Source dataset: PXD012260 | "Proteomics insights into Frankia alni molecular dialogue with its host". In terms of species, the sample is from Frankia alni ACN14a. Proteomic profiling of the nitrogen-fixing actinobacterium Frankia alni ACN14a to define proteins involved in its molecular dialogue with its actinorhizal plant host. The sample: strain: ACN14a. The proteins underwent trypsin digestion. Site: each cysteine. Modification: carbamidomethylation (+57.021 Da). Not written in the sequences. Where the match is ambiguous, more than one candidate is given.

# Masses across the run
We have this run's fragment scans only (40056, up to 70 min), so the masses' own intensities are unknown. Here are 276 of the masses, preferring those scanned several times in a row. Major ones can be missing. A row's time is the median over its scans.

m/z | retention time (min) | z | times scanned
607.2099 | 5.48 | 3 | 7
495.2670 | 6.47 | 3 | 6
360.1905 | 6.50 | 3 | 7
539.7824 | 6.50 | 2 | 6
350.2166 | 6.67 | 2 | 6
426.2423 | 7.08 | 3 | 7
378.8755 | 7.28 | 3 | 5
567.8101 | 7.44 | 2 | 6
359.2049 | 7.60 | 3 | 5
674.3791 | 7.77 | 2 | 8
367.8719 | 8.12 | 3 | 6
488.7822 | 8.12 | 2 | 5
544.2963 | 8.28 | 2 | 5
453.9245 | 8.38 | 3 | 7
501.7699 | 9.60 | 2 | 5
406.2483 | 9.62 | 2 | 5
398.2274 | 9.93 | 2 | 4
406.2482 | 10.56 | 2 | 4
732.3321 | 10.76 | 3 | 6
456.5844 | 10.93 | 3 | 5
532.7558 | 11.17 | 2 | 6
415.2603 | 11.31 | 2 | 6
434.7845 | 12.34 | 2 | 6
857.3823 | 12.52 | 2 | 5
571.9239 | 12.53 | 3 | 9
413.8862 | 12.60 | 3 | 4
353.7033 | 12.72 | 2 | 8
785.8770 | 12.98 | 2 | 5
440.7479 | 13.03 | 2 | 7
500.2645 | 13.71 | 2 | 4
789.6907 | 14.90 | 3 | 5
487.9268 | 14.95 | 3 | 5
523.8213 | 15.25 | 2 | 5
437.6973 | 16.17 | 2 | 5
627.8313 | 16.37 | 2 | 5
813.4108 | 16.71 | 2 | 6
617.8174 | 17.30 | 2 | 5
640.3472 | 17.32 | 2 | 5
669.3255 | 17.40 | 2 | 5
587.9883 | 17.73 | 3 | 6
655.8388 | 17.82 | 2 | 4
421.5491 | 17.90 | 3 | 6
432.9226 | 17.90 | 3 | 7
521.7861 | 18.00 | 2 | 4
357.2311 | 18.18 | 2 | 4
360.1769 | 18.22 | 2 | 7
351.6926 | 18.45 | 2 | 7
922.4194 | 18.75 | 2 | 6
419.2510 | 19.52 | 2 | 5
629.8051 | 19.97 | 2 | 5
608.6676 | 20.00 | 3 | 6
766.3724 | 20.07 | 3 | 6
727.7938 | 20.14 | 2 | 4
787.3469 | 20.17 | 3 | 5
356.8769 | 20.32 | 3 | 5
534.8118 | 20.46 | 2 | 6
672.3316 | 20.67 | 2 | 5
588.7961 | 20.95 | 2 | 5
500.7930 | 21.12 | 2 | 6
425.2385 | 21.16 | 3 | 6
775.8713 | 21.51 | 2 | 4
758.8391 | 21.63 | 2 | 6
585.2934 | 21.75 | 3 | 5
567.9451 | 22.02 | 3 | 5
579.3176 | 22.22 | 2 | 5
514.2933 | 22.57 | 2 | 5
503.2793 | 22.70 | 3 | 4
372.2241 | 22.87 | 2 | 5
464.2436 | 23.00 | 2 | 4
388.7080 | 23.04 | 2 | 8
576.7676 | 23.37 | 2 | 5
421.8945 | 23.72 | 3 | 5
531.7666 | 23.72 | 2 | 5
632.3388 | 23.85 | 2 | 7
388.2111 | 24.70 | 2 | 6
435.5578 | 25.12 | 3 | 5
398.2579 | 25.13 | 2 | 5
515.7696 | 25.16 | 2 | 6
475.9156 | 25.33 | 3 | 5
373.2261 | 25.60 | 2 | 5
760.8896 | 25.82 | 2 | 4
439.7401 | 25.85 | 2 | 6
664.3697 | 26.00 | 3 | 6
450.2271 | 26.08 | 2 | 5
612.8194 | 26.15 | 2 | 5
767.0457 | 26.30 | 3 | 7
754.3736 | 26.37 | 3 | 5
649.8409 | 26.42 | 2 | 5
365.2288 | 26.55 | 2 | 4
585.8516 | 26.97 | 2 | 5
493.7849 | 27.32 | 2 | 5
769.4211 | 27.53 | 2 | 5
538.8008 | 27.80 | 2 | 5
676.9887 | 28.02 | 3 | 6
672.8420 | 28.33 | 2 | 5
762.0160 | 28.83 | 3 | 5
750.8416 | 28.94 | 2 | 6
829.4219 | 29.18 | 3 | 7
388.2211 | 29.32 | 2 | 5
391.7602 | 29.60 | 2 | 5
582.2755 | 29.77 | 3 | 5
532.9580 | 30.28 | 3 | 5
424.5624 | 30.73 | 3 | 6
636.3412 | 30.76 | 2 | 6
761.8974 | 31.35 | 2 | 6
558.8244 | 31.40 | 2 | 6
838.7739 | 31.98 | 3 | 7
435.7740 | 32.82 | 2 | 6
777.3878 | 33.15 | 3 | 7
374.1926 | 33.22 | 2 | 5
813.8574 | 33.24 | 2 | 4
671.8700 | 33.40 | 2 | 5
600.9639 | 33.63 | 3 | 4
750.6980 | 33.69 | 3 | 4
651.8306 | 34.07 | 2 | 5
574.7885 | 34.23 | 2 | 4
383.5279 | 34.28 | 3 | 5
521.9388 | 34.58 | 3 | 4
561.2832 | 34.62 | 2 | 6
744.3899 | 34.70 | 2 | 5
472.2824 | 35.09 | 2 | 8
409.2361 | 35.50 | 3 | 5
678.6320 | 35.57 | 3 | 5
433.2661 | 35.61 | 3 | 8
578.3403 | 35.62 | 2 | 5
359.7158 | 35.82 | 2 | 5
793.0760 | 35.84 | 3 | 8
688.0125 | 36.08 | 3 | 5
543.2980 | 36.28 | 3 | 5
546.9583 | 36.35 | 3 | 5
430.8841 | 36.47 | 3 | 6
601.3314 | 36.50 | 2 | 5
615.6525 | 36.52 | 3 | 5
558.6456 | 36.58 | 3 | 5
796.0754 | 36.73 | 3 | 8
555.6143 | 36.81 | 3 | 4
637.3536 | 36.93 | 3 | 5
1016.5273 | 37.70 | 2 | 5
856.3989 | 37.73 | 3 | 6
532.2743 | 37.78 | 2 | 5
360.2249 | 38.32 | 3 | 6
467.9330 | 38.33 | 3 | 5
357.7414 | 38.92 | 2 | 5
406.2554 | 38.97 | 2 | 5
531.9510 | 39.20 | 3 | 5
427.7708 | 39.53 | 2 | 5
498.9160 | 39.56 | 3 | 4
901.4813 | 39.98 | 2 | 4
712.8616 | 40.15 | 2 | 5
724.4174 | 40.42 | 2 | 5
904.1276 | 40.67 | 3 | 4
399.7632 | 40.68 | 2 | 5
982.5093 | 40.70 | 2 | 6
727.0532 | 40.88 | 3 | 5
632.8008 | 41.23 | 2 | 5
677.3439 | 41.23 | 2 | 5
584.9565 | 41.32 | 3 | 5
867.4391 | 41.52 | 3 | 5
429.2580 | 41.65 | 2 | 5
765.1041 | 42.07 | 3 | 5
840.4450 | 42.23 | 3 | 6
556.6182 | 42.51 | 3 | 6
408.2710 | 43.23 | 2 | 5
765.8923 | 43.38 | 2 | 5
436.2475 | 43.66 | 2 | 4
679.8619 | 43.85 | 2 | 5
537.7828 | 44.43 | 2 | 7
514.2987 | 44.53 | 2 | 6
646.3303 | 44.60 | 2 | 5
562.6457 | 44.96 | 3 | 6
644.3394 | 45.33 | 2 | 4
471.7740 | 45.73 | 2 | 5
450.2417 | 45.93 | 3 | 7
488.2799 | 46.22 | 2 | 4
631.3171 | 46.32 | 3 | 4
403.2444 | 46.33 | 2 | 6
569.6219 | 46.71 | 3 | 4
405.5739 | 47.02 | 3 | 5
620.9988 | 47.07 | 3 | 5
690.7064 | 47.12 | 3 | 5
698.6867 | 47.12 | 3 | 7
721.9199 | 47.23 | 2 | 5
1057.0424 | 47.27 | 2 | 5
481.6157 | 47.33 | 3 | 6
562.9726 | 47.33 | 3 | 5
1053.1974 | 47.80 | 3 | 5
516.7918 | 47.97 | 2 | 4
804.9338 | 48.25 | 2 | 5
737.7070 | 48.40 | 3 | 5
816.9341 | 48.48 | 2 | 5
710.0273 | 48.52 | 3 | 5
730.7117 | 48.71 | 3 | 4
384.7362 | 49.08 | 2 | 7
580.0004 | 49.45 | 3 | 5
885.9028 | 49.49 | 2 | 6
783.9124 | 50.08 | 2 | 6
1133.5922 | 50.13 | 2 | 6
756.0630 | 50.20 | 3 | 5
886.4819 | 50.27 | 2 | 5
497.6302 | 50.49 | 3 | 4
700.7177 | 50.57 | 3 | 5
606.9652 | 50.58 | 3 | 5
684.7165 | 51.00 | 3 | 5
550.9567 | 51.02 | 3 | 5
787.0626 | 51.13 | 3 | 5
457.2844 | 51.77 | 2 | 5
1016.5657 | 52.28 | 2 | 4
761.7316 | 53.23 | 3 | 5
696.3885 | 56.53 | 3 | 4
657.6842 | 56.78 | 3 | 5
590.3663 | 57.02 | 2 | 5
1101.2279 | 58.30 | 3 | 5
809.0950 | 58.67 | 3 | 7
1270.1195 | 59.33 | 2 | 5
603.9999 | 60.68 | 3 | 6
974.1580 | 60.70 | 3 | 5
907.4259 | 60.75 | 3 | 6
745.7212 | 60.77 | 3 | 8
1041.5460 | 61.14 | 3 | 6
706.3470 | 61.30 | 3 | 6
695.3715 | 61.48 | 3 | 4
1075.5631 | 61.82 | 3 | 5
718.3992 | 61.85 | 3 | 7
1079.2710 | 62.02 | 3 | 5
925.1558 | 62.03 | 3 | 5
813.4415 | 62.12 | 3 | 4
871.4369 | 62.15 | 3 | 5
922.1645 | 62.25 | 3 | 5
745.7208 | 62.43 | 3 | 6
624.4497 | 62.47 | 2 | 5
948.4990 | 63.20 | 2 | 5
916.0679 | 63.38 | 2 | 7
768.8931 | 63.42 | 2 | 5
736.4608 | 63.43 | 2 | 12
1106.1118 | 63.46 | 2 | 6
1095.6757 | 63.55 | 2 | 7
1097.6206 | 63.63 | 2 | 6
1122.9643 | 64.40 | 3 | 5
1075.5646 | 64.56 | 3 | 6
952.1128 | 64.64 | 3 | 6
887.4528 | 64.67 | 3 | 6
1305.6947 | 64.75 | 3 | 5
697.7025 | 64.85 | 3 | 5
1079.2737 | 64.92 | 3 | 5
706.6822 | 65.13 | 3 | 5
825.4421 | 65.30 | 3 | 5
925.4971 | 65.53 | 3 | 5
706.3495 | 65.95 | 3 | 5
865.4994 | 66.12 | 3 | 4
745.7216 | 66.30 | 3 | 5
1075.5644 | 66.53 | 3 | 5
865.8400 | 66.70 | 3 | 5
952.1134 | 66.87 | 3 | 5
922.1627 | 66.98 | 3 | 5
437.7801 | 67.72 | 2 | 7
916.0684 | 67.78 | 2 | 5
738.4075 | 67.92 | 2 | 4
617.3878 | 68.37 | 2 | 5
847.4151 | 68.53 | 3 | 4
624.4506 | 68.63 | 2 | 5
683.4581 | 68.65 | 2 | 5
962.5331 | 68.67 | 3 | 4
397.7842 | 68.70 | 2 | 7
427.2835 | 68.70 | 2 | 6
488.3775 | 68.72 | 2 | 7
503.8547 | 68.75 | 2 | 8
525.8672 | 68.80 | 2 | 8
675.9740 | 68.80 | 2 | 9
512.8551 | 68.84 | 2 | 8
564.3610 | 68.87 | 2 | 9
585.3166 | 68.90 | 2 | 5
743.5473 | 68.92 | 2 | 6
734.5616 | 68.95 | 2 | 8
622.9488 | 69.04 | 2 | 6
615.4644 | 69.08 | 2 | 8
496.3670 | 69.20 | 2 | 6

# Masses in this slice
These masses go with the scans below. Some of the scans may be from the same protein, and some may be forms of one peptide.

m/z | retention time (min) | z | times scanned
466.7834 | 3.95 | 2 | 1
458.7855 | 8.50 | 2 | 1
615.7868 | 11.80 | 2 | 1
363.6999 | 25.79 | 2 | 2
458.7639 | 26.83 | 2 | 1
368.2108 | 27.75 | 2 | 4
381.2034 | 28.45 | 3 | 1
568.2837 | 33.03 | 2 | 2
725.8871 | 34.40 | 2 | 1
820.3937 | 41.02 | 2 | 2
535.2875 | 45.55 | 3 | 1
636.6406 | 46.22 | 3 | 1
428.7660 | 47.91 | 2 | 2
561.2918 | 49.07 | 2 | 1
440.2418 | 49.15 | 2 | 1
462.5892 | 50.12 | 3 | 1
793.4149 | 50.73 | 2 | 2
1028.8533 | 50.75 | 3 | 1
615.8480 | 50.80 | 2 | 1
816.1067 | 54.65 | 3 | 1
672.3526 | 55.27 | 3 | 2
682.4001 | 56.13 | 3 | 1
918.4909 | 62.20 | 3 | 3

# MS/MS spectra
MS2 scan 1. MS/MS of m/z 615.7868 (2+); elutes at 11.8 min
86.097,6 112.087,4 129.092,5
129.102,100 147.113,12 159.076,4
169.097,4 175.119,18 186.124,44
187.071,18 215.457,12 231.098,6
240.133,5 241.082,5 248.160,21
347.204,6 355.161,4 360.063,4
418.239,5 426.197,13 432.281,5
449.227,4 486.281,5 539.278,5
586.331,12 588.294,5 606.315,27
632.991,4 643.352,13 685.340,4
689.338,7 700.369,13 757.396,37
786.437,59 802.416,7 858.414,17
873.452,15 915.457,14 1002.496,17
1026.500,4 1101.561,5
Rank 1: ADEGTGGGPAAATR
Chance of being right: 99%
Other contenders: -
From: DUF58 domain-containing protein (FRAAL2185, Q0RNQ2)
Fragment assignments:
- y1, 175.119
- y3, 347.204
- y4, 418.239
- y6, 586.331
- y7, 643.352
- y8, 700.369
- y9, 757.396
- y11, 915.457
- b2, 187.071
- y11-H2O(2+), 449.227
- y12-H2O, 1026.500
- a2, 159.076
- PAA internal, 240.133
- immonium R-NH3, 112.087

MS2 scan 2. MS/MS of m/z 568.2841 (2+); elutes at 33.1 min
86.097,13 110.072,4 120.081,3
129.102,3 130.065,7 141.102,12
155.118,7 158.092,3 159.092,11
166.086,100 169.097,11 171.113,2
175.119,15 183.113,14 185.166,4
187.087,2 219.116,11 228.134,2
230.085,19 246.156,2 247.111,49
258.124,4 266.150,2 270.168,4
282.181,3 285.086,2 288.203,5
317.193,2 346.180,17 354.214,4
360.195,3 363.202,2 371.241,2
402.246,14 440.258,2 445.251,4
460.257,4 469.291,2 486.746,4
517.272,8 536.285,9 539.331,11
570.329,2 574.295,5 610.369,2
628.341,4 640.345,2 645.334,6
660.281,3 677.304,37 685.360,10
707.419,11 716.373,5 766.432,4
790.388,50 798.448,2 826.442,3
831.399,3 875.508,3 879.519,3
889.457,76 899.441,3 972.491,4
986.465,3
Rank 1: VM[+15.9949]VICDNLR
Chance of being right: 99%
Other contenders: -
From: Large ribosomal subunit protein bL36 (rpmJ, Q0RRP7)
Fragment assignments:
- y1, 175.119
- y2, 288.203
- y3, 402.246
- y4, 517.272
- y5, 677.304
- y6, 790.388
- y7, 889.457
- b2, 247.111
- b3, 346.180
- y1-NH3, 158.092
- y5-NH3, 660.281
- y8-CH4SO, 972.491
- b2-CH4SO, 183.113
- b3-CH4SO, 282.181
- a2, 219.116
- prec-CH4SO(2+), 536.285
- NL internal, 228.134
- M[+15.9949]VI internal, 360.195
- immonium L/I, 86.097

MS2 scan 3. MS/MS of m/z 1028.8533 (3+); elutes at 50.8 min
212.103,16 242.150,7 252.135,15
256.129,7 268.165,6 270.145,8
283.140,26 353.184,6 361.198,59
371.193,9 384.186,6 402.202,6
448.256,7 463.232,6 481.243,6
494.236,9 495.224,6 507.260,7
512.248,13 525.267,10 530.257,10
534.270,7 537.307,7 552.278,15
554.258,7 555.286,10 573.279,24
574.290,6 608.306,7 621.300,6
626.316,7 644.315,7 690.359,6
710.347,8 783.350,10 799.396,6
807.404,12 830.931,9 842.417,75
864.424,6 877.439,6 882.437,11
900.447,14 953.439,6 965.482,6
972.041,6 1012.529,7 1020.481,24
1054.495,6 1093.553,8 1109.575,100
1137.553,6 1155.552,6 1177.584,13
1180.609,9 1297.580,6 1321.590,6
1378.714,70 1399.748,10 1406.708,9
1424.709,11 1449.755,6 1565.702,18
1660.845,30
Rank 1: TTAQGAPTATPASPTAPNAPTAPGLPTAPDWR
Chance of being right: 90%
Other contenders: -
From: Dihydrolipoamide acetyltransferase component of pyruvate dehydrogenase complex (aceF, Q0RUI8)
Fragment assignments:
- y2, 361.198
- y4, 573.279
- y5, 644.315
- y7, 842.417
- y9, 1012.529
- y10, 1109.575
- y10(2+), 555.286
- y11, 1180.609
- y13, 1378.714
- y14, 1449.755
- y16, 1660.845
- y16(2+), 830.931
- y19(2+), 965.482
- b4, 402.202
- b6, 530.257
- b9, 799.396
- b10, 900.447
- b13, 1155.552
- b16, 1424.709
- y5-H2O, 626.316
- b3-H2O, 256.129
- b4-H2O, 384.186
- b6-H2O, 512.248
- b8-H2O, 710.347
- b10-H2O, 882.437
- b13-H2O, 1137.553
- b16-H2O, 1406.708
- PN internal, 212.103
- APT-H2O internal, 252.135
- PGL internal, 268.165
- APT internal, 270.145
- APN internal, 283.140
- PASP internal, 353.184
- PTAT internal, 371.193
- PTAPN internal, 481.243
- PASPTA internal, 525.267
- PTAPGL internal, 537.307
- PTAPNA internal, 552.278

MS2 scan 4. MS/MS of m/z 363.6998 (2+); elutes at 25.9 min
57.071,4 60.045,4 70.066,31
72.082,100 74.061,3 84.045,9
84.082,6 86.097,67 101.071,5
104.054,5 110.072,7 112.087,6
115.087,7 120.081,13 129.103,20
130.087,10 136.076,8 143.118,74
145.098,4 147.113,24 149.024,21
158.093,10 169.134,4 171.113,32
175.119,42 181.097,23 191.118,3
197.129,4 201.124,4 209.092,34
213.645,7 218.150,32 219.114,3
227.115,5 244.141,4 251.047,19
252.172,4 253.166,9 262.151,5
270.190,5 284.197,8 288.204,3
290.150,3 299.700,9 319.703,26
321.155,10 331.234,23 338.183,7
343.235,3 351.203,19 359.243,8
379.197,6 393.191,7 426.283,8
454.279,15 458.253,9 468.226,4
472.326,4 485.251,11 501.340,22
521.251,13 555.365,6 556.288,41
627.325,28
Rank 1: no reliable match

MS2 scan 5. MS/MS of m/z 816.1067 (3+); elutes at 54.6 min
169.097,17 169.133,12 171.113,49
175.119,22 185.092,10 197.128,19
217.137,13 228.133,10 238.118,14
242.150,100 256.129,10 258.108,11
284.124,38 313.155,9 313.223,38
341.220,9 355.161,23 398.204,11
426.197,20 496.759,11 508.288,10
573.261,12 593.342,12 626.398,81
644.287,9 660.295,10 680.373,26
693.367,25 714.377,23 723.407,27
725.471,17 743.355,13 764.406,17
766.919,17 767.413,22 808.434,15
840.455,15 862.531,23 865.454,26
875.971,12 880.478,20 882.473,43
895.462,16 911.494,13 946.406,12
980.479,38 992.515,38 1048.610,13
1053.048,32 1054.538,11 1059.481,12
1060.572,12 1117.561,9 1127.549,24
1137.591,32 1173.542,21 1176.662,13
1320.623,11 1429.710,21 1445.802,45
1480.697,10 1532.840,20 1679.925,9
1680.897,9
Rank 1: IGAVPADAAFSPATGAWHVPVVGVR at M+1
Chance of being right: 99%
Other contenders: -
From: Dihydrolipoamide acetyltransferase component of pyruvate dehydrogenase complex (aceF, Q0RUI8)
Fragment assignments:
- y1, 175.119
- y6, 626.398
- y7, 725.471
- y8, 862.531
- y9, 1048.610
- y11, 1176.662
- y14, 1445.802
- y14(2+), 723.407
- y15, 1532.840
- y15(2+), 766.919
- y16, 1679.925
- y16(2+), 840.455
- y17(2+), 875.971
- y18(2+), 911.494
- y21(2+), 1053.048
- b2, 171.113
- b3, 242.150
- b4, 341.220
- b10-H2O, 895.462
- a4, 313.223
- GAV internal, 228.133
- SPA-H2O internal, 238.118
- SPA internal, 256.129
- ADA internal, 258.108
- PAD internal, 284.124
- PADA internal, 355.161
- PATGA internal, 398.204
- PADAA internal, 426.197

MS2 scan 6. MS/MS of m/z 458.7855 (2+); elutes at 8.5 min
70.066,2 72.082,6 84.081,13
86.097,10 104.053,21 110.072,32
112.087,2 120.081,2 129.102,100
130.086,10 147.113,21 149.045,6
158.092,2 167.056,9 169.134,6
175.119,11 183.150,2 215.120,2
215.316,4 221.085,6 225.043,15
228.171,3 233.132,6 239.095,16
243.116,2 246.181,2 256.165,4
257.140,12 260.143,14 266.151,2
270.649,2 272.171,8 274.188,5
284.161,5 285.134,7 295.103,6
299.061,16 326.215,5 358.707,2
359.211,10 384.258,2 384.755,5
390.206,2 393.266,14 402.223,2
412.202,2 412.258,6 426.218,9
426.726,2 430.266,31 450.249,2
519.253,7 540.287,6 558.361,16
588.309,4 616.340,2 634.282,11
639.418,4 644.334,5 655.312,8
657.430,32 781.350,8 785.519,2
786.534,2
Rank 1: MKVKPSVK
Chance of being right: 99%
Other contenders: -
From: Large ribosomal subunit protein bL36 (rpmJ, Q0RRP7)
Fragment assignments:
- y1, 147.113
- y2, 246.181
- y4, 430.266
- y5, 558.361
- y6, 657.430
- y7, 785.519
- y7(2+), 393.266
- b2, 260.143
- b3, 359.211
- y1-H2O, 129.102
- y1-NH3, 130.086
- y2-H2O, 228.171
- y4-H2O, 412.258
- y6-H2O, 639.418
- y7-H2O(2+), 384.258
- y7-NH3(2+), 384.755
- b2-NH3, 243.116
- PSV-H2O internal, 266.151
- PSV internal, 284.161
- immonium P, 70.066
- immonium V, 72.082
- immonium K-NH3, 84.081
- immonium M, 104.053

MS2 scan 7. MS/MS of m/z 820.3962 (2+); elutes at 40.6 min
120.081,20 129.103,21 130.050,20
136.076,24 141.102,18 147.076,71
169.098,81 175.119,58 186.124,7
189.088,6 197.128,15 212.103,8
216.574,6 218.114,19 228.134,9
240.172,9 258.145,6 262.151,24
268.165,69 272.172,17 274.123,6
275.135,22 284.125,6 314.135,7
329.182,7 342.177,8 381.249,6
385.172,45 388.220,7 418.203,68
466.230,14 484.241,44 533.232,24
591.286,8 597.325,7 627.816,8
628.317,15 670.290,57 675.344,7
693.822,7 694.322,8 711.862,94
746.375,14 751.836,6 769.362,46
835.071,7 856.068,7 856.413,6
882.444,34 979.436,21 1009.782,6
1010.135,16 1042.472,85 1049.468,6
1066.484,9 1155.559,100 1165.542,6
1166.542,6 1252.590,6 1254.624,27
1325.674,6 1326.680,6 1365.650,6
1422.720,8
Rank 1: no reliable match

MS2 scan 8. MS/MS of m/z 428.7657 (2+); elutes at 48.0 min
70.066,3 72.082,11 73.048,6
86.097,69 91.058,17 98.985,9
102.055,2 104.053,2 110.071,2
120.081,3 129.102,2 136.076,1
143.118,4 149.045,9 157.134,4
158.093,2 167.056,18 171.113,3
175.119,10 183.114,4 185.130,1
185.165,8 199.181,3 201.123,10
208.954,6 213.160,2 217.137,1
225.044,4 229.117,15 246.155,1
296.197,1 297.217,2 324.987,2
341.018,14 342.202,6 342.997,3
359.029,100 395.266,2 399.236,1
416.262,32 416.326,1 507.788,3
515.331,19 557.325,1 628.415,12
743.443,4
Rank 1: LDLVGLAR
Chance of being right: 99%
Other contenders: -
From: Dihydrolipoamide acetyltransferase component of pyruvate dehydrogenase complex (aceF, Q0RUI8)
Fragment assignments:
- y1, 175.119
- y2, 246.155
- y4, 416.262
- y5, 515.331
- y6, 628.415
- y7, 743.443
- b2, 229.117
- b3, 342.202
- y1-NH3, 158.093
- y4-NH3, 399.236
- a2, 201.123
- GL-CO internal, 143.118
- LA-CO internal, 157.134
- GL internal, 171.113
- LA internal, 185.130
- LV-CO internal, 185.165
- LV internal, 213.160
- immonium V, 72.082
- immonium L/I, 86.097

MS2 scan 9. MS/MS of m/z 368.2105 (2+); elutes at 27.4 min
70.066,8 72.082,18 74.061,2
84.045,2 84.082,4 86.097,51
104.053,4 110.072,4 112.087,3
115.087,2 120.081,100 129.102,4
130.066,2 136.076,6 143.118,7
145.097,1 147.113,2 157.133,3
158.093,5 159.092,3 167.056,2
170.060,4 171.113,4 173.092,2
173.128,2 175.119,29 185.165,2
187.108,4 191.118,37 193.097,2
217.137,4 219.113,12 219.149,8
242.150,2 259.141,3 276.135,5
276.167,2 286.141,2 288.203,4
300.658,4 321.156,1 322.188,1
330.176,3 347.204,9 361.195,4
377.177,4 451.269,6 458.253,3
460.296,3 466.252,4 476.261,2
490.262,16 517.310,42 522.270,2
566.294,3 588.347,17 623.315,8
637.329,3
Rank 1: FAGLATR
Chance of being right: 99%
Other contenders: -
From: Luciferase-like domain-containing protein (FRAAL3969, Q0RIQ6)
Fragment assignments:
- y1, 175.119
- y2, 276.167
- y3, 347.204
- y5, 517.310
- y6, 588.347
- b2, 219.113
- b3, 276.135
- y1-NH3, 158.093
- y2-NH3, 259.141
- y3-NH3, 330.176
- a2, 191.118
- GL-CO internal, 143.118
- AT-CO internal, 145.097
- GL internal, 171.113
- AT internal, 173.092
- AGL internal, 242.150
- immonium T, 74.061
- immonium L/I, 86.097
- immonium R-NH3, 112.087
- immonium F, 120.081

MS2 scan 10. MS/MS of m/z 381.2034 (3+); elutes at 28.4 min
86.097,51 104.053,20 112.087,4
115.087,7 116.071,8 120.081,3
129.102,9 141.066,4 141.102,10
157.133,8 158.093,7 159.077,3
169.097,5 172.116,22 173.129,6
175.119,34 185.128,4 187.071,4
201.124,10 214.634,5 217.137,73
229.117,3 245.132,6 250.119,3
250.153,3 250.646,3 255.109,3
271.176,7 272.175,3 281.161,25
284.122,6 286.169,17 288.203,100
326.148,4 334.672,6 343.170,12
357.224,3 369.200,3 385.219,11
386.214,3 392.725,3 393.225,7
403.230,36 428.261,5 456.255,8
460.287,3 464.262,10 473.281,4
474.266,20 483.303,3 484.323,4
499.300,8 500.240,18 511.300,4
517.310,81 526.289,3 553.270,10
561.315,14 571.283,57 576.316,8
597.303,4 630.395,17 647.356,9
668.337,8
Rank 1: ADRLDPADLR
Chance of being right: 99%
Other contenders: -
From: Dihydrolipoamide acetyltransferase component of pyruvate dehydrogenase complex (aceF, Q0RUI8)
Fragment assignments:
- y1, 175.119
- y2, 288.203
- y3, 403.230
- y4, 474.266
- b2, 187.071
- b3, 343.170
- b4, 456.255
- b5, 571.283
- b6, 668.337
- b6(2+), 334.672
- y1-NH3, 158.093
- y2-NH3, 271.176
- y3-H2O, 385.219
- b3-NH3, 326.148
- b5-H2O, 553.270
- a2, 159.077
- a4, 428.261
- PA-CO internal, 141.102
- PA internal, 169.097
- LD-CO internal, 201.124
- LD internal, 229.117
- DPA internal, 284.122
- immonium L/I, 86.097
- immonium R-NH3, 112.087

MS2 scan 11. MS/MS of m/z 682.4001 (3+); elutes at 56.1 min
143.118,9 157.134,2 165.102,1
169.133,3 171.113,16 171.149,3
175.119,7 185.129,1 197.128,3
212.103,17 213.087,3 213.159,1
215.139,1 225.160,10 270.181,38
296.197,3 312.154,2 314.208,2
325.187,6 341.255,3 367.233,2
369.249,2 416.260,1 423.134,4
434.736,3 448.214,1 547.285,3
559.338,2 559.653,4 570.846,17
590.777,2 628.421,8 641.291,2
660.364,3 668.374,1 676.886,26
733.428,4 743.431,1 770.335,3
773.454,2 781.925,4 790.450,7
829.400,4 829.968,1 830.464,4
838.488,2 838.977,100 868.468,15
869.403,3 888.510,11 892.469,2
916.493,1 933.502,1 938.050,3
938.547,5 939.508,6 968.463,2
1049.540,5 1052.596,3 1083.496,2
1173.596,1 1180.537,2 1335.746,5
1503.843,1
Compared with scan 8, this peptide measures about 1188.66 Da heavier. Shared peaks include scan 8's y1, y4 and y6.
Rank 1: GLVVPNIPDAGRLDLVGLAR
Chance of being right: 99%
Other contenders: -
From: Dihydrolipoamide acetyltransferase component of pyruvate dehydrogenase complex (aceF, Q0RUI8)
Fragment assignments:
- y1, 175.119
- y4, 416.260
- y6, 628.421
- y11(2+), 570.846
- y13(2+), 676.886
- y14(2+), 733.428
- y15(2+), 790.450
- y16(2+), 838.977
- y17(2+), 888.510
- y18(2+), 938.050
- b2, 171.113
- b3, 270.181
- b4, 369.249
- y13-NH3, 1335.746
- y13-NH3(2+), 668.374
- y16-H2O(2+), 829.968
- y16-NH3(2+), 830.464
- b8-NH3, 773.454
- a2, 143.118
- a4, 341.255
- LA-CO internal, 157.134
- VP-CO internal, 169.133
- LA internal, 185.129
- VP internal, 197.128
- PN internal, 212.103
- PD internal, 213.087
- LV internal, 213.159
- VVP internal, 296.197
- PNI internal, 325.187
- y18(2+) M+1, 938.547
Apparently also in the isolation window: LTVLAPPDWVVR (2+, m/z 683.40): b2 215.139, b3 314.208, y4 559.338, y7 868.468, y8 939.508, y9 1052.596

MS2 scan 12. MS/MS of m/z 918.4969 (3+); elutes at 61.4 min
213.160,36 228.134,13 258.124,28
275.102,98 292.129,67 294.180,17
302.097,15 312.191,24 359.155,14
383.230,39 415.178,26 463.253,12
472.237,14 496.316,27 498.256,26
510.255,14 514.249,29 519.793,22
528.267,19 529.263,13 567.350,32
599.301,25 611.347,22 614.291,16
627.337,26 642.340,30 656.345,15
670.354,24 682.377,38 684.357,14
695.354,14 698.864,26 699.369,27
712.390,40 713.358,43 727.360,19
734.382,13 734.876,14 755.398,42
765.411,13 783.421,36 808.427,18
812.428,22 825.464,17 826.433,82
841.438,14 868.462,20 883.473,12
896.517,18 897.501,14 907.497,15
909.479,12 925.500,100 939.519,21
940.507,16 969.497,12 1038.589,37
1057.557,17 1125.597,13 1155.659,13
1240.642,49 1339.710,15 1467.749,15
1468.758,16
Rank 1: IVDGELGAAVLSDVGAVLTDPTLALAWS
Chance of being right: 90%
Other contenders: -
From: Dihydrolipoamide acetyltransferase component of pyruvate dehydrogenase complex (aceF, Q0RUI8)
Fragment assignments:
- y2, 292.129
- b2, 213.160
- b5, 514.249
- b6, 627.337
- b7, 684.357
- b8, 755.398
- b9, 826.433
- b10, 925.500
- b11, 1038.589
- b12, 1125.597
- b13, 1240.642
- b14, 1339.710
- b16, 1467.749
- b9-H2O, 808.427
- b10-H2O, 907.497
- a10, 897.501
- VGA internal, 228.134
- PTL-H2O internal, 294.180
- DGE internal, 302.097
- PTL internal, 312.191
- SDVG internal, 359.155
- PTLA internal, 383.230
- PTLAL internal, 496.316
- PTLALA internal, 567.350
- b16 M+1, 1468.758

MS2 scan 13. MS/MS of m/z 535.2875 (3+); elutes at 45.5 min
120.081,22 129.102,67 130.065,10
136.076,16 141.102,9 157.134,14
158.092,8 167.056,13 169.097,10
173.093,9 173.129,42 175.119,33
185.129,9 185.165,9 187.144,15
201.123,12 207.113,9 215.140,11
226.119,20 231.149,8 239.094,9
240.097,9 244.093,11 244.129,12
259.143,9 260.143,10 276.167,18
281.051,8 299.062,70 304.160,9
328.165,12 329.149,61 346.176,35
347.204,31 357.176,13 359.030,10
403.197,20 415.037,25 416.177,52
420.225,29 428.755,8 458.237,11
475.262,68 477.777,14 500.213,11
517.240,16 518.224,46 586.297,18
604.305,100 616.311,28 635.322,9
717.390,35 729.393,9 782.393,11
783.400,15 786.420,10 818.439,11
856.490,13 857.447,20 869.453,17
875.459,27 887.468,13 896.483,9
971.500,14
Rank 1: MKIDGALGTLEQATR
Chance of being right: 99%
Other contenders: -
From: Luciferase-like domain-containing protein (FRAAL3969, Q0RIQ6)
Fragment assignments:
- y1, 175.119
- y2, 276.167
- y3, 347.204
- y4, 475.262
- y5, 604.305
- y6, 717.390
- y7, 818.439
- y8, 875.459
- b2, 260.143
- b6, 616.311
- b7, 729.393
- b8, 786.420
- b9, 887.468
- y1-NH3, 158.092
- y2-NH3, 259.143
- y4-NH3, 458.237
- y5-H2O, 586.297
- y8-H2O, 857.447
- b9-H2O, 869.453
- DGA internal, 244.093
- EQA internal, 329.149
- IDGA internal, 357.176

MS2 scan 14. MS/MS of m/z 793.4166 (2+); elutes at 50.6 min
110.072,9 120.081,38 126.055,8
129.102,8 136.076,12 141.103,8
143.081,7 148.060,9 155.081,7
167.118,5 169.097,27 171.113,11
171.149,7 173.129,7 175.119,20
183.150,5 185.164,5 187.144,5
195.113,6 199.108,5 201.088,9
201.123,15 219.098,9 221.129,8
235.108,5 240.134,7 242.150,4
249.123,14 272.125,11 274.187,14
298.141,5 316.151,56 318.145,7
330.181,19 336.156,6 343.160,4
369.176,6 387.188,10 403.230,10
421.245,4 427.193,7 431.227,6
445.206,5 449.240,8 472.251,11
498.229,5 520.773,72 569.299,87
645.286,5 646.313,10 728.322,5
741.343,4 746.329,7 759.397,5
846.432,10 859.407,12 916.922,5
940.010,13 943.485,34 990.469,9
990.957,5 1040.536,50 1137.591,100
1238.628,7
Rank 1: LSFTPPPSLGADEVR
Chance of being right: 99%
Other contenders: -
From: Luciferase-like domain-containing protein (FRAAL3969, Q0RIQ6)
Fragment assignments:
- y1, 175.119
- y2, 274.187
- y3, 403.230
- y6, 646.313
- y7, 759.397
- y8, 846.432
- y9, 943.485
- y9(2+), 472.251
- y10, 1040.536
- y10(2+), 520.773
- y11, 1137.591
- y11(2+), 569.299
- y12, 1238.628
- b2, 201.123
- b4, 449.240
- b3-H2O, 330.181
- b4-H2O, 431.227
- a2, 173.129
- a4, 421.245
- PP-CO internal, 167.118
- LG internal, 171.113
- PP internal, 195.113
- TP internal, 199.108
- FT-CO internal, 221.129
- SF internal, 235.108
- LGA internal, 242.150
- FT internal, 249.123
- SFT-H2O internal, 318.145
- SFT internal, 336.156
- immonium F, 120.081

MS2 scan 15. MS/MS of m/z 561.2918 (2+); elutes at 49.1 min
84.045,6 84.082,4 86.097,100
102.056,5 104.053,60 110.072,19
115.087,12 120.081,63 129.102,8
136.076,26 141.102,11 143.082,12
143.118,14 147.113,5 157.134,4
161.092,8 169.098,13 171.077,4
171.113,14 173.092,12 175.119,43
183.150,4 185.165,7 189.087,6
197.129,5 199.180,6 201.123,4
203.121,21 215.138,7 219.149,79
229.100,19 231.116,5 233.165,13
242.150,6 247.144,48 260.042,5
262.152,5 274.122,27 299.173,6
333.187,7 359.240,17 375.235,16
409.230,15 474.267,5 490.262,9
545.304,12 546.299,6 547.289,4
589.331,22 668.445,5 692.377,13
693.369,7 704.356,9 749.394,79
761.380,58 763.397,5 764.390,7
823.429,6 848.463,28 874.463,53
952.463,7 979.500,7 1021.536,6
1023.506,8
Rank 1: AAMVGFADALR
Chance of being right: 99%
Other contenders: -
From: Short-chain dehydrogenase/oxidoreductase (Partial) (FRAAL1427, Q0RQT8)
Fragment assignments:
- y1, 175.119
- y3, 359.240
- y4, 474.267
- y5, 545.304
- y6, 692.377
- y7, 749.394
- y8, 848.463
- y9, 979.500
- b2, 143.082
- b3, 274.122
- a2, 115.087
- MV-CO internal, 203.121
- MV internal, 231.116
- immonium L/I, 86.097
- immonium M, 104.053
- immonium F, 120.081
Apparently also in the isolation window: VFIGDVDLSR (2+, m/z 560.80): b2 247.144, y2 262.152, y3 375.235, y4 490.262, y5 589.331, y6 704.356, y7 761.380, y8 874.463, y9 1021.536

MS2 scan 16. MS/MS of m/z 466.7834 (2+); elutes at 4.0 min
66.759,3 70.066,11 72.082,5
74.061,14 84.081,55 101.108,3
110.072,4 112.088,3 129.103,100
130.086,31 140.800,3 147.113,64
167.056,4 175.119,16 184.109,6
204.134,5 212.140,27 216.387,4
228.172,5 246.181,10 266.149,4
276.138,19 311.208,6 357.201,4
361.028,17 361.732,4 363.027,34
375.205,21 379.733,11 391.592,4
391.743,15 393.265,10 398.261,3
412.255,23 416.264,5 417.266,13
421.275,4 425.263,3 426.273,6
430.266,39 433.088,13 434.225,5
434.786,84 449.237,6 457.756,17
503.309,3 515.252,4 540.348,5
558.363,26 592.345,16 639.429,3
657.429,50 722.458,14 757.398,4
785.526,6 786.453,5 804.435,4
Compared with scan 6, this peptide measures about 16.00 Da heavier. The peaks in common include scan 6's y1, y2, y4, y5, y6, y7 and y7(2+). Shifted by that mass: scan 6's b2 to 276.138, b3 to 375.205.
Rank 1: M[+15.9949]KVKPSVK
Chance of being right: 99%
Other contenders: -
From: Large ribosomal subunit protein bL36 (rpmJ, Q0RRP7)
Fragment assignments:
- y1, 147.113
- y2, 246.181
- y4, 430.266
- y5, 558.363
- y6, 657.429
- y7, 785.526
- y7(2+), 393.265
- b2, 276.138
- b3, 375.205
- b7, 786.453
- y1-H2O, 129.103
- y1-NH3, 130.086
- y2-H2O, 228.172
- y4-H2O, 412.255
- y5-H2O, 540.348
- b2-CH4SO, 212.140
- b3-CH4SO, 311.208
- b7-CH4SO, 722.458
- prec-CH4SO(2+), 434.786
- immonium P, 70.066
- immonium V, 72.082
- immonium K-NH3, 84.081
- immonium K, 101.108

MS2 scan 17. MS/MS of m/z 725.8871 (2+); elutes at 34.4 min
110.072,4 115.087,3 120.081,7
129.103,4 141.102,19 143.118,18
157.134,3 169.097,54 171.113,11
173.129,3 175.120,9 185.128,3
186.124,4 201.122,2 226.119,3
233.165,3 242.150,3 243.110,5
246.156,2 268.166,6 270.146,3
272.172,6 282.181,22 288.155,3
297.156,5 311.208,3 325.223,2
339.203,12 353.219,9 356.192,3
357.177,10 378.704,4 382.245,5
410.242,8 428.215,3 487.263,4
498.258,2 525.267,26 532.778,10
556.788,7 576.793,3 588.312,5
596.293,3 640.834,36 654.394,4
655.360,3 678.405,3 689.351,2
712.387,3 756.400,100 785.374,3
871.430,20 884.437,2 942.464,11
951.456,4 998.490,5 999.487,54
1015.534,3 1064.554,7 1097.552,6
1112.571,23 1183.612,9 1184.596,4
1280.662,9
Rank 1: AVPALGADPATSGAPR
Chance of being right: 99%
Other contenders: -
From: Luciferase-like domain-containing protein (FRAAL3969, Q0RIQ6)
Fragment assignments:
- y1, 175.120
- y2, 272.172
- y5, 487.263
- y6, 588.312
- y8, 756.400
- y8(2+), 378.704
- y9, 871.430
- y10, 942.464
- y11, 999.487
- y12, 1112.571
- y12(2+), 556.788
- y13, 1183.612
- y14, 1280.662
- y14(2+), 640.834
- b2, 171.113
- b3, 268.166
- b4, 339.203
- a2, 143.118
- a4, 311.208
- PA-CO internal, 141.102
- AL-CO internal, 157.134
- PA internal, 169.097
- AL internal, 185.128
- GAP internal, 226.119
- ALG internal, 242.150
- PAT internal, 270.146
- PAL internal, 282.181
- LGAD internal, 357.177
- PALGA internal, 410.242
- PALGAD internal, 525.267

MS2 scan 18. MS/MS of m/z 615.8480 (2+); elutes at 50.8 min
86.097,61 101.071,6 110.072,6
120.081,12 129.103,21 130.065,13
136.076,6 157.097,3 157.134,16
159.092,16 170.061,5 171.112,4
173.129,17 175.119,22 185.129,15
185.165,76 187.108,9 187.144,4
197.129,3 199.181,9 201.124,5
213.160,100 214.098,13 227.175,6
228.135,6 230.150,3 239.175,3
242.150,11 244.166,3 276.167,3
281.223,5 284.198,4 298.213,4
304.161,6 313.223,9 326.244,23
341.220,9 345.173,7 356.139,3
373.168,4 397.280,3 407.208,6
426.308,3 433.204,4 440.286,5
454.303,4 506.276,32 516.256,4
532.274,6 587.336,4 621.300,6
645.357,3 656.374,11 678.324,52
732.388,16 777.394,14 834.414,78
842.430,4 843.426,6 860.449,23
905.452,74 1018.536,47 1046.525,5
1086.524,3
Rank 1: VLLAGVGDVMTR
Chance of being right: 99%
Other contenders: -
From: Luciferase-like domain-containing protein (FRAAL3969, Q0RIQ6)
Fragment assignments:
- y1, 175.119
- y2, 276.167
- y3, 407.208
- y4, 506.276
- y5, 621.300
- y6, 678.324
- y7, 777.394
- y8, 834.414
- y9, 905.452
- y10, 1018.536
- b2, 213.160
- b3, 326.244
- b4, 397.280
- b5, 454.303
- a2, 185.165
- a5, 426.308
- GV-CO internal, 129.103
- GV internal, 157.097
- LA-CO internal, 157.134
- LA internal, 185.129
- LL-CO internal, 199.181
- LL internal, 227.175
- AGV internal, 228.135
- LAG internal, 242.150
- LLA internal, 298.213
- LAGV internal, 341.220
- immonium L/I, 86.097

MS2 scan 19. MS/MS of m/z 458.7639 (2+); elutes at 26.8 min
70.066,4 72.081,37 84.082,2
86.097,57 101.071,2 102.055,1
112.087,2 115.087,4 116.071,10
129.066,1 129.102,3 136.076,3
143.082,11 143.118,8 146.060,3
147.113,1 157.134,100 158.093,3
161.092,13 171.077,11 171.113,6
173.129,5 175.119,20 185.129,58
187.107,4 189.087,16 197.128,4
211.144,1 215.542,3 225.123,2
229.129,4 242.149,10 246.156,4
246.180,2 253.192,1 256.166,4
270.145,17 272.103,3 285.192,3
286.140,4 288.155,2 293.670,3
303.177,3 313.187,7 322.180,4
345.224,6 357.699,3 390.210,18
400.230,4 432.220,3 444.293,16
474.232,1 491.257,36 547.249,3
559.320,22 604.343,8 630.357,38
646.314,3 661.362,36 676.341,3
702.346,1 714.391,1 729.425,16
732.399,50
Rank 1: ALAGLTGSAR
Chance of being right: 99%
Other contenders: -
From: Dihydrolipoamide acetyltransferase component of pyruvate dehydrogenase complex (aceF, Q0RUI8)
Fragment assignments:
- y1, 175.119
- y2, 246.156
- y4, 390.210
- y5, 491.257
- y6, 604.343
- y7, 661.362
- y8, 732.399
- b2, 185.129
- b3, 256.166
- b4, 313.187
- y1-NH3, 158.093
- y2-NH3, 229.129
- y5-NH3, 474.232
- y6-H2O(2+), 293.670
- y7-H2O(2+), 322.180
- y8-H2O, 714.391
- y8-H2O(2+), 357.699
- a2, 157.134
- a4, 285.192
- AG-CO internal, 101.071
- AG internal, 129.066
- GL-CO internal, 143.118
- GL internal, 171.113
- LAG internal, 242.149
- immonium L/I, 86.097
- immonium R-NH3, 112.087

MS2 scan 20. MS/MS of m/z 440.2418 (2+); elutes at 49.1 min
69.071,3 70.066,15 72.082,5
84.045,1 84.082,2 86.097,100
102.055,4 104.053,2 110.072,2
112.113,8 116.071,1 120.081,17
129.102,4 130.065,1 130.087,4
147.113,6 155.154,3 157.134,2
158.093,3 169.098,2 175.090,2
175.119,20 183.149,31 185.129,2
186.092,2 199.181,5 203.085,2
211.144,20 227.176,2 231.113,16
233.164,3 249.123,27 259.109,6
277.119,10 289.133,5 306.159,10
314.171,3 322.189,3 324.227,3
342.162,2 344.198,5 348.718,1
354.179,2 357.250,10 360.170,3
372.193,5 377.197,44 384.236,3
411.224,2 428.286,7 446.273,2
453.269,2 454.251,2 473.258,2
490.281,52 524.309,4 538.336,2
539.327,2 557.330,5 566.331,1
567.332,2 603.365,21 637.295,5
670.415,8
Rank 1: EFILAMR
Chance of being right: 98%
Other contenders: -
From: Luciferase-like domain-containing protein (FRAAL3969, Q0RIQ6)
Fragment assignments:
- y1, 175.119
- y2, 306.159
- y3, 377.197
- y4, 490.281
- y5, 603.365
- b2, 277.119
- y1-NH3, 158.093
- y2-NH3, 289.133
- y3-NH3, 360.170
- y4-NH3, 473.258
- b2-H2O, 259.109
- b3-H2O, 372.193
- a1, 102.055
- a2, 249.123
- LA-CO internal, 157.134
- AM-CO internal, 175.090
- LA internal, 185.129
- IL-CO internal, 199.181
- AM internal, 203.085
- IL internal, 227.176
- immonium E-H2O, 84.045
- immonium L/I, 86.097
- immonium M, 104.053
- immonium F, 120.081

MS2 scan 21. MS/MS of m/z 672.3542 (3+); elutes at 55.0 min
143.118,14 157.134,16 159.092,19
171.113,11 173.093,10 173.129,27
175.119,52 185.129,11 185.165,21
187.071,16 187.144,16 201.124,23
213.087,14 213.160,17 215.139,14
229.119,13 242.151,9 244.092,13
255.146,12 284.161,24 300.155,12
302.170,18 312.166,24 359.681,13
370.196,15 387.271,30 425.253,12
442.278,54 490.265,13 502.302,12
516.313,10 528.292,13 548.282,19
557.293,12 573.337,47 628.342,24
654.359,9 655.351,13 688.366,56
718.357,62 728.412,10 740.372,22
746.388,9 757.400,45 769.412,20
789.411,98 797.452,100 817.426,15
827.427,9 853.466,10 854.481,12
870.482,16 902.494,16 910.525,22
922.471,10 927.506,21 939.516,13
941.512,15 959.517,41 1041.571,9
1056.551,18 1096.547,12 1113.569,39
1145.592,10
Rank 1: QFRLPDLGEGLTDADIVR
Chance of being right: 99%
Other contenders: -
From: Dihydrolipoamide acetyltransferase component of pyruvate dehydrogenase complex (aceF, Q0RUI8)
Fragment assignments:
- y1, 175.119
- y3, 387.271
- y4, 502.302
- y5, 573.337
- y6, 688.366
- y7, 789.411
- y8, 902.494
- y9, 959.517
- y11, 1145.592
- b6, 757.400
- b7, 870.482
- b8, 927.506
- b9, 1056.551
- b10, 1113.569
- b10(2+), 557.293
- y9-H2O, 941.512
- b4-NH3, 528.292
- b6-NH3, 740.372
- b6-H2O(2+), 370.196
- b7-NH3, 853.466
- b10-NH3, 1096.547
- b10-H2O(2+), 548.282
- b12-H2O(2+), 655.351
- LG-CO internal, 143.118
- LG internal, 171.113
- IV-CO internal, 185.165
- GE internal, 187.071
- LT-CO internal, 187.144
- DL-CO internal, 201.124
- PD internal, 213.087
- IV internal, 213.160
- LT internal, 215.139
- DL internal, 229.119
- GEG internal, 244.092
- LGE internal, 300.155

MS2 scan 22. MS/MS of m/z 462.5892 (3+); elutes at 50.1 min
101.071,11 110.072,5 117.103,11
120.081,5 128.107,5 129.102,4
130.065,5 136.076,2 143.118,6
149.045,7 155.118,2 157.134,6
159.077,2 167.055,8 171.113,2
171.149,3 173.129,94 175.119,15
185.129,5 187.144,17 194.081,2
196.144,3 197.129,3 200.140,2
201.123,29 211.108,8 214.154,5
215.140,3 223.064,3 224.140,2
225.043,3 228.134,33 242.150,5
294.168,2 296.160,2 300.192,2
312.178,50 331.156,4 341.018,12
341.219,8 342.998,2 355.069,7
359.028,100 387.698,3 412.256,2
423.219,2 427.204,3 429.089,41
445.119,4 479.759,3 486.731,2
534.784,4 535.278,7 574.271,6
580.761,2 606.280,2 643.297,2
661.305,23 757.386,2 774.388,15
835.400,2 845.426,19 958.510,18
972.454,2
Rank 1: TVVQLALSFDHR
Chance of being right: 99%
Other contenders: -
From: Dihydrolipoamide acetyltransferase component of pyruvate dehydrogenase complex (aceF, Q0RUI8)
Fragment assignments:
- y1, 175.119
- y2, 312.178
- y3, 427.204
- y4, 574.271
- y5, 661.305
- y5(2+), 331.156
- y6, 774.388
- y6(2+), 387.698
- y7, 845.426
- y7(2+), 423.219
- y8, 958.510
- y8(2+), 479.759
- b2, 201.123
- b3, 300.192
- y2-H2O, 294.168
- y5-H2O, 643.297
- y9-H2O(2+), 534.784
- y9-NH3(2+), 535.278
- a2, 173.129
- LA-CO internal, 157.134
- LA internal, 185.129
- VQ-CO internal, 200.140
- QL-CO internal, 214.154
- VQ internal, 228.134
- QL internal, 242.150
- VQL internal, 341.219
- VQLA internal, 412.256
- immonium Q, 101.071
- immonium H, 110.072
- immonium F, 120.081

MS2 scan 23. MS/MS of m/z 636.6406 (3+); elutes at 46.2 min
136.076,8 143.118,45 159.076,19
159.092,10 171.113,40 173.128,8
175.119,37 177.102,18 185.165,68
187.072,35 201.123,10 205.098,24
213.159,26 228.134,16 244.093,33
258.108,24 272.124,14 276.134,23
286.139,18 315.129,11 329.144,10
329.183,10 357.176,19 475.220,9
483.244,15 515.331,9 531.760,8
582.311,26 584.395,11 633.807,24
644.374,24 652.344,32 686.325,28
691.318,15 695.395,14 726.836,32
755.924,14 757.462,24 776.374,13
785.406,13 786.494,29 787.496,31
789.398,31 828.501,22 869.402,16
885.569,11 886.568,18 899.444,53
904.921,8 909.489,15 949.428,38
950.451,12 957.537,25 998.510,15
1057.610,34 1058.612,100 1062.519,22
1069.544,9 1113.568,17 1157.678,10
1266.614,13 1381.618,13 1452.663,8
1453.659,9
Rank 1: VAGEVADGFLCHGFTTAR
Chance of being right: 99%
Other contenders: -
From: Luciferase-like domain-containing protein (FRAAL3969, Q0RIQ6)
Fragment assignments:
- y1, 175.119
- y6, 652.344
- y7, 789.398
- y8, 949.428
- y8(2+), 475.220
- y9, 1062.519
- y9(2+), 531.760
- y11, 1266.614
- y11(2+), 633.807
- y12, 1381.618
- y12(2+), 691.318
- y13, 1452.663
- y13(2+), 726.836
- y14(2+), 776.374
- y16(2+), 869.402
- y17(2+), 904.921
- b2, 171.113
- b3, 228.134
- b4, 357.176
- a2, 143.118
- a4, 329.183
- ADG internal, 244.093
- AGE internal, 258.108
- GEV internal, 286.139
- y13 M+1, 1453.659

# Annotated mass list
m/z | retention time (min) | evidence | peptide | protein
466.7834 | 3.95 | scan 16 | M[+15.9949]KVKPSVK | rpmJ
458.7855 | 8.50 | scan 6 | MKVKPSVK | rpmJ
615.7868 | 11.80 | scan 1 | ADEGTGGGPAAATR | DUF58 domain-containing protein (Q0RNQ2)
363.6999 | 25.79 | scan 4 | unlabelled | -
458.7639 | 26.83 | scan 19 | ALAGLTGSAR | aceF
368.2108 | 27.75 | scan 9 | FAGLATR | Luciferase-like domain-containing protein (Q0RIQ6)
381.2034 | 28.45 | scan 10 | ADRLDPADLR | aceF
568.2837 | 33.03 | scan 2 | VM[+15.9949]VICDNLR | rpmJ
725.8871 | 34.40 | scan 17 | AVPALGADPATSGAPR | Luciferase-like domain-containing protein (Q0RIQ6)
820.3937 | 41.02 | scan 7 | unlabelled | -
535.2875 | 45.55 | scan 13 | MKIDGALGTLEQATR | Luciferase-like domain-containing protein (Q0RIQ6)
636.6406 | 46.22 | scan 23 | VAGEVADGFLCHGFTTAR | Luciferase-like domain-containing protein (Q0RIQ6)
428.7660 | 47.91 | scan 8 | LDLVGLAR | aceF
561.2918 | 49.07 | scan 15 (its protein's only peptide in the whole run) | AAMVGFADALR | Short-chain dehydrogenase/oxidoreductase (Partial) (Q0RQT8) (rests on one peptide)
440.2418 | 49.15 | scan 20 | EFILAMR | Luciferase-like domain-containing protein (Q0RIQ6)
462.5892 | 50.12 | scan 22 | TVVQLALSFDHR | aceF
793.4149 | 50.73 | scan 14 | LSFTPPPSLGADEVR | Luciferase-like domain-containing protein (Q0RIQ6)
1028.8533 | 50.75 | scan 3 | TTAQGAPTATPASPTAPNAPTAPGLPTAPDWR | aceF
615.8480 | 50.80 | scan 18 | VLLAGVGDVMTR | Luciferase-like domain-containing protein (Q0RIQ6)
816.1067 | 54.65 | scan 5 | IGAVPADAAFSPATGAWHVPVVGVR at M+1 | aceF
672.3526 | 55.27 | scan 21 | QFRLPDLGEGLTDADIVR | aceF
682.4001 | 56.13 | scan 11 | GLVVPNIPDAGRLDLVGLAR | aceF
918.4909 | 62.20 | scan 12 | IVDGELGAAVLSDVGAVLTDPTLALAWS | aceF

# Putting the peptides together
- Scans 2, 6 and 16: 2 peptides of Large ribosomal subunit protein bL36 (rpmJ, Q0RRP7). These scans cover residues 1-8 and 23-31 of its 37 residues.
- Scans 3, 5, 8, 10, 11, 12, 19, 21 and 22: 9 peptides of Dihydrolipoamide acetyltransferase component of pyruvate dehydrogenase complex (aceF, Q0RUI8). These scans cover residues 5-22, 238-269, 288-312, 410-449 and 498-537 of its 537 residues.
- Scans 9, 13, 14, 17, 18, 20 and 23: 7 peptides of Luciferase-like domain-containing protein (FRAAL3969, Q0RIQ6). These scans cover residues 1-15, 112-118, 158-187, 304-325 and 333-348 of its 348 residues.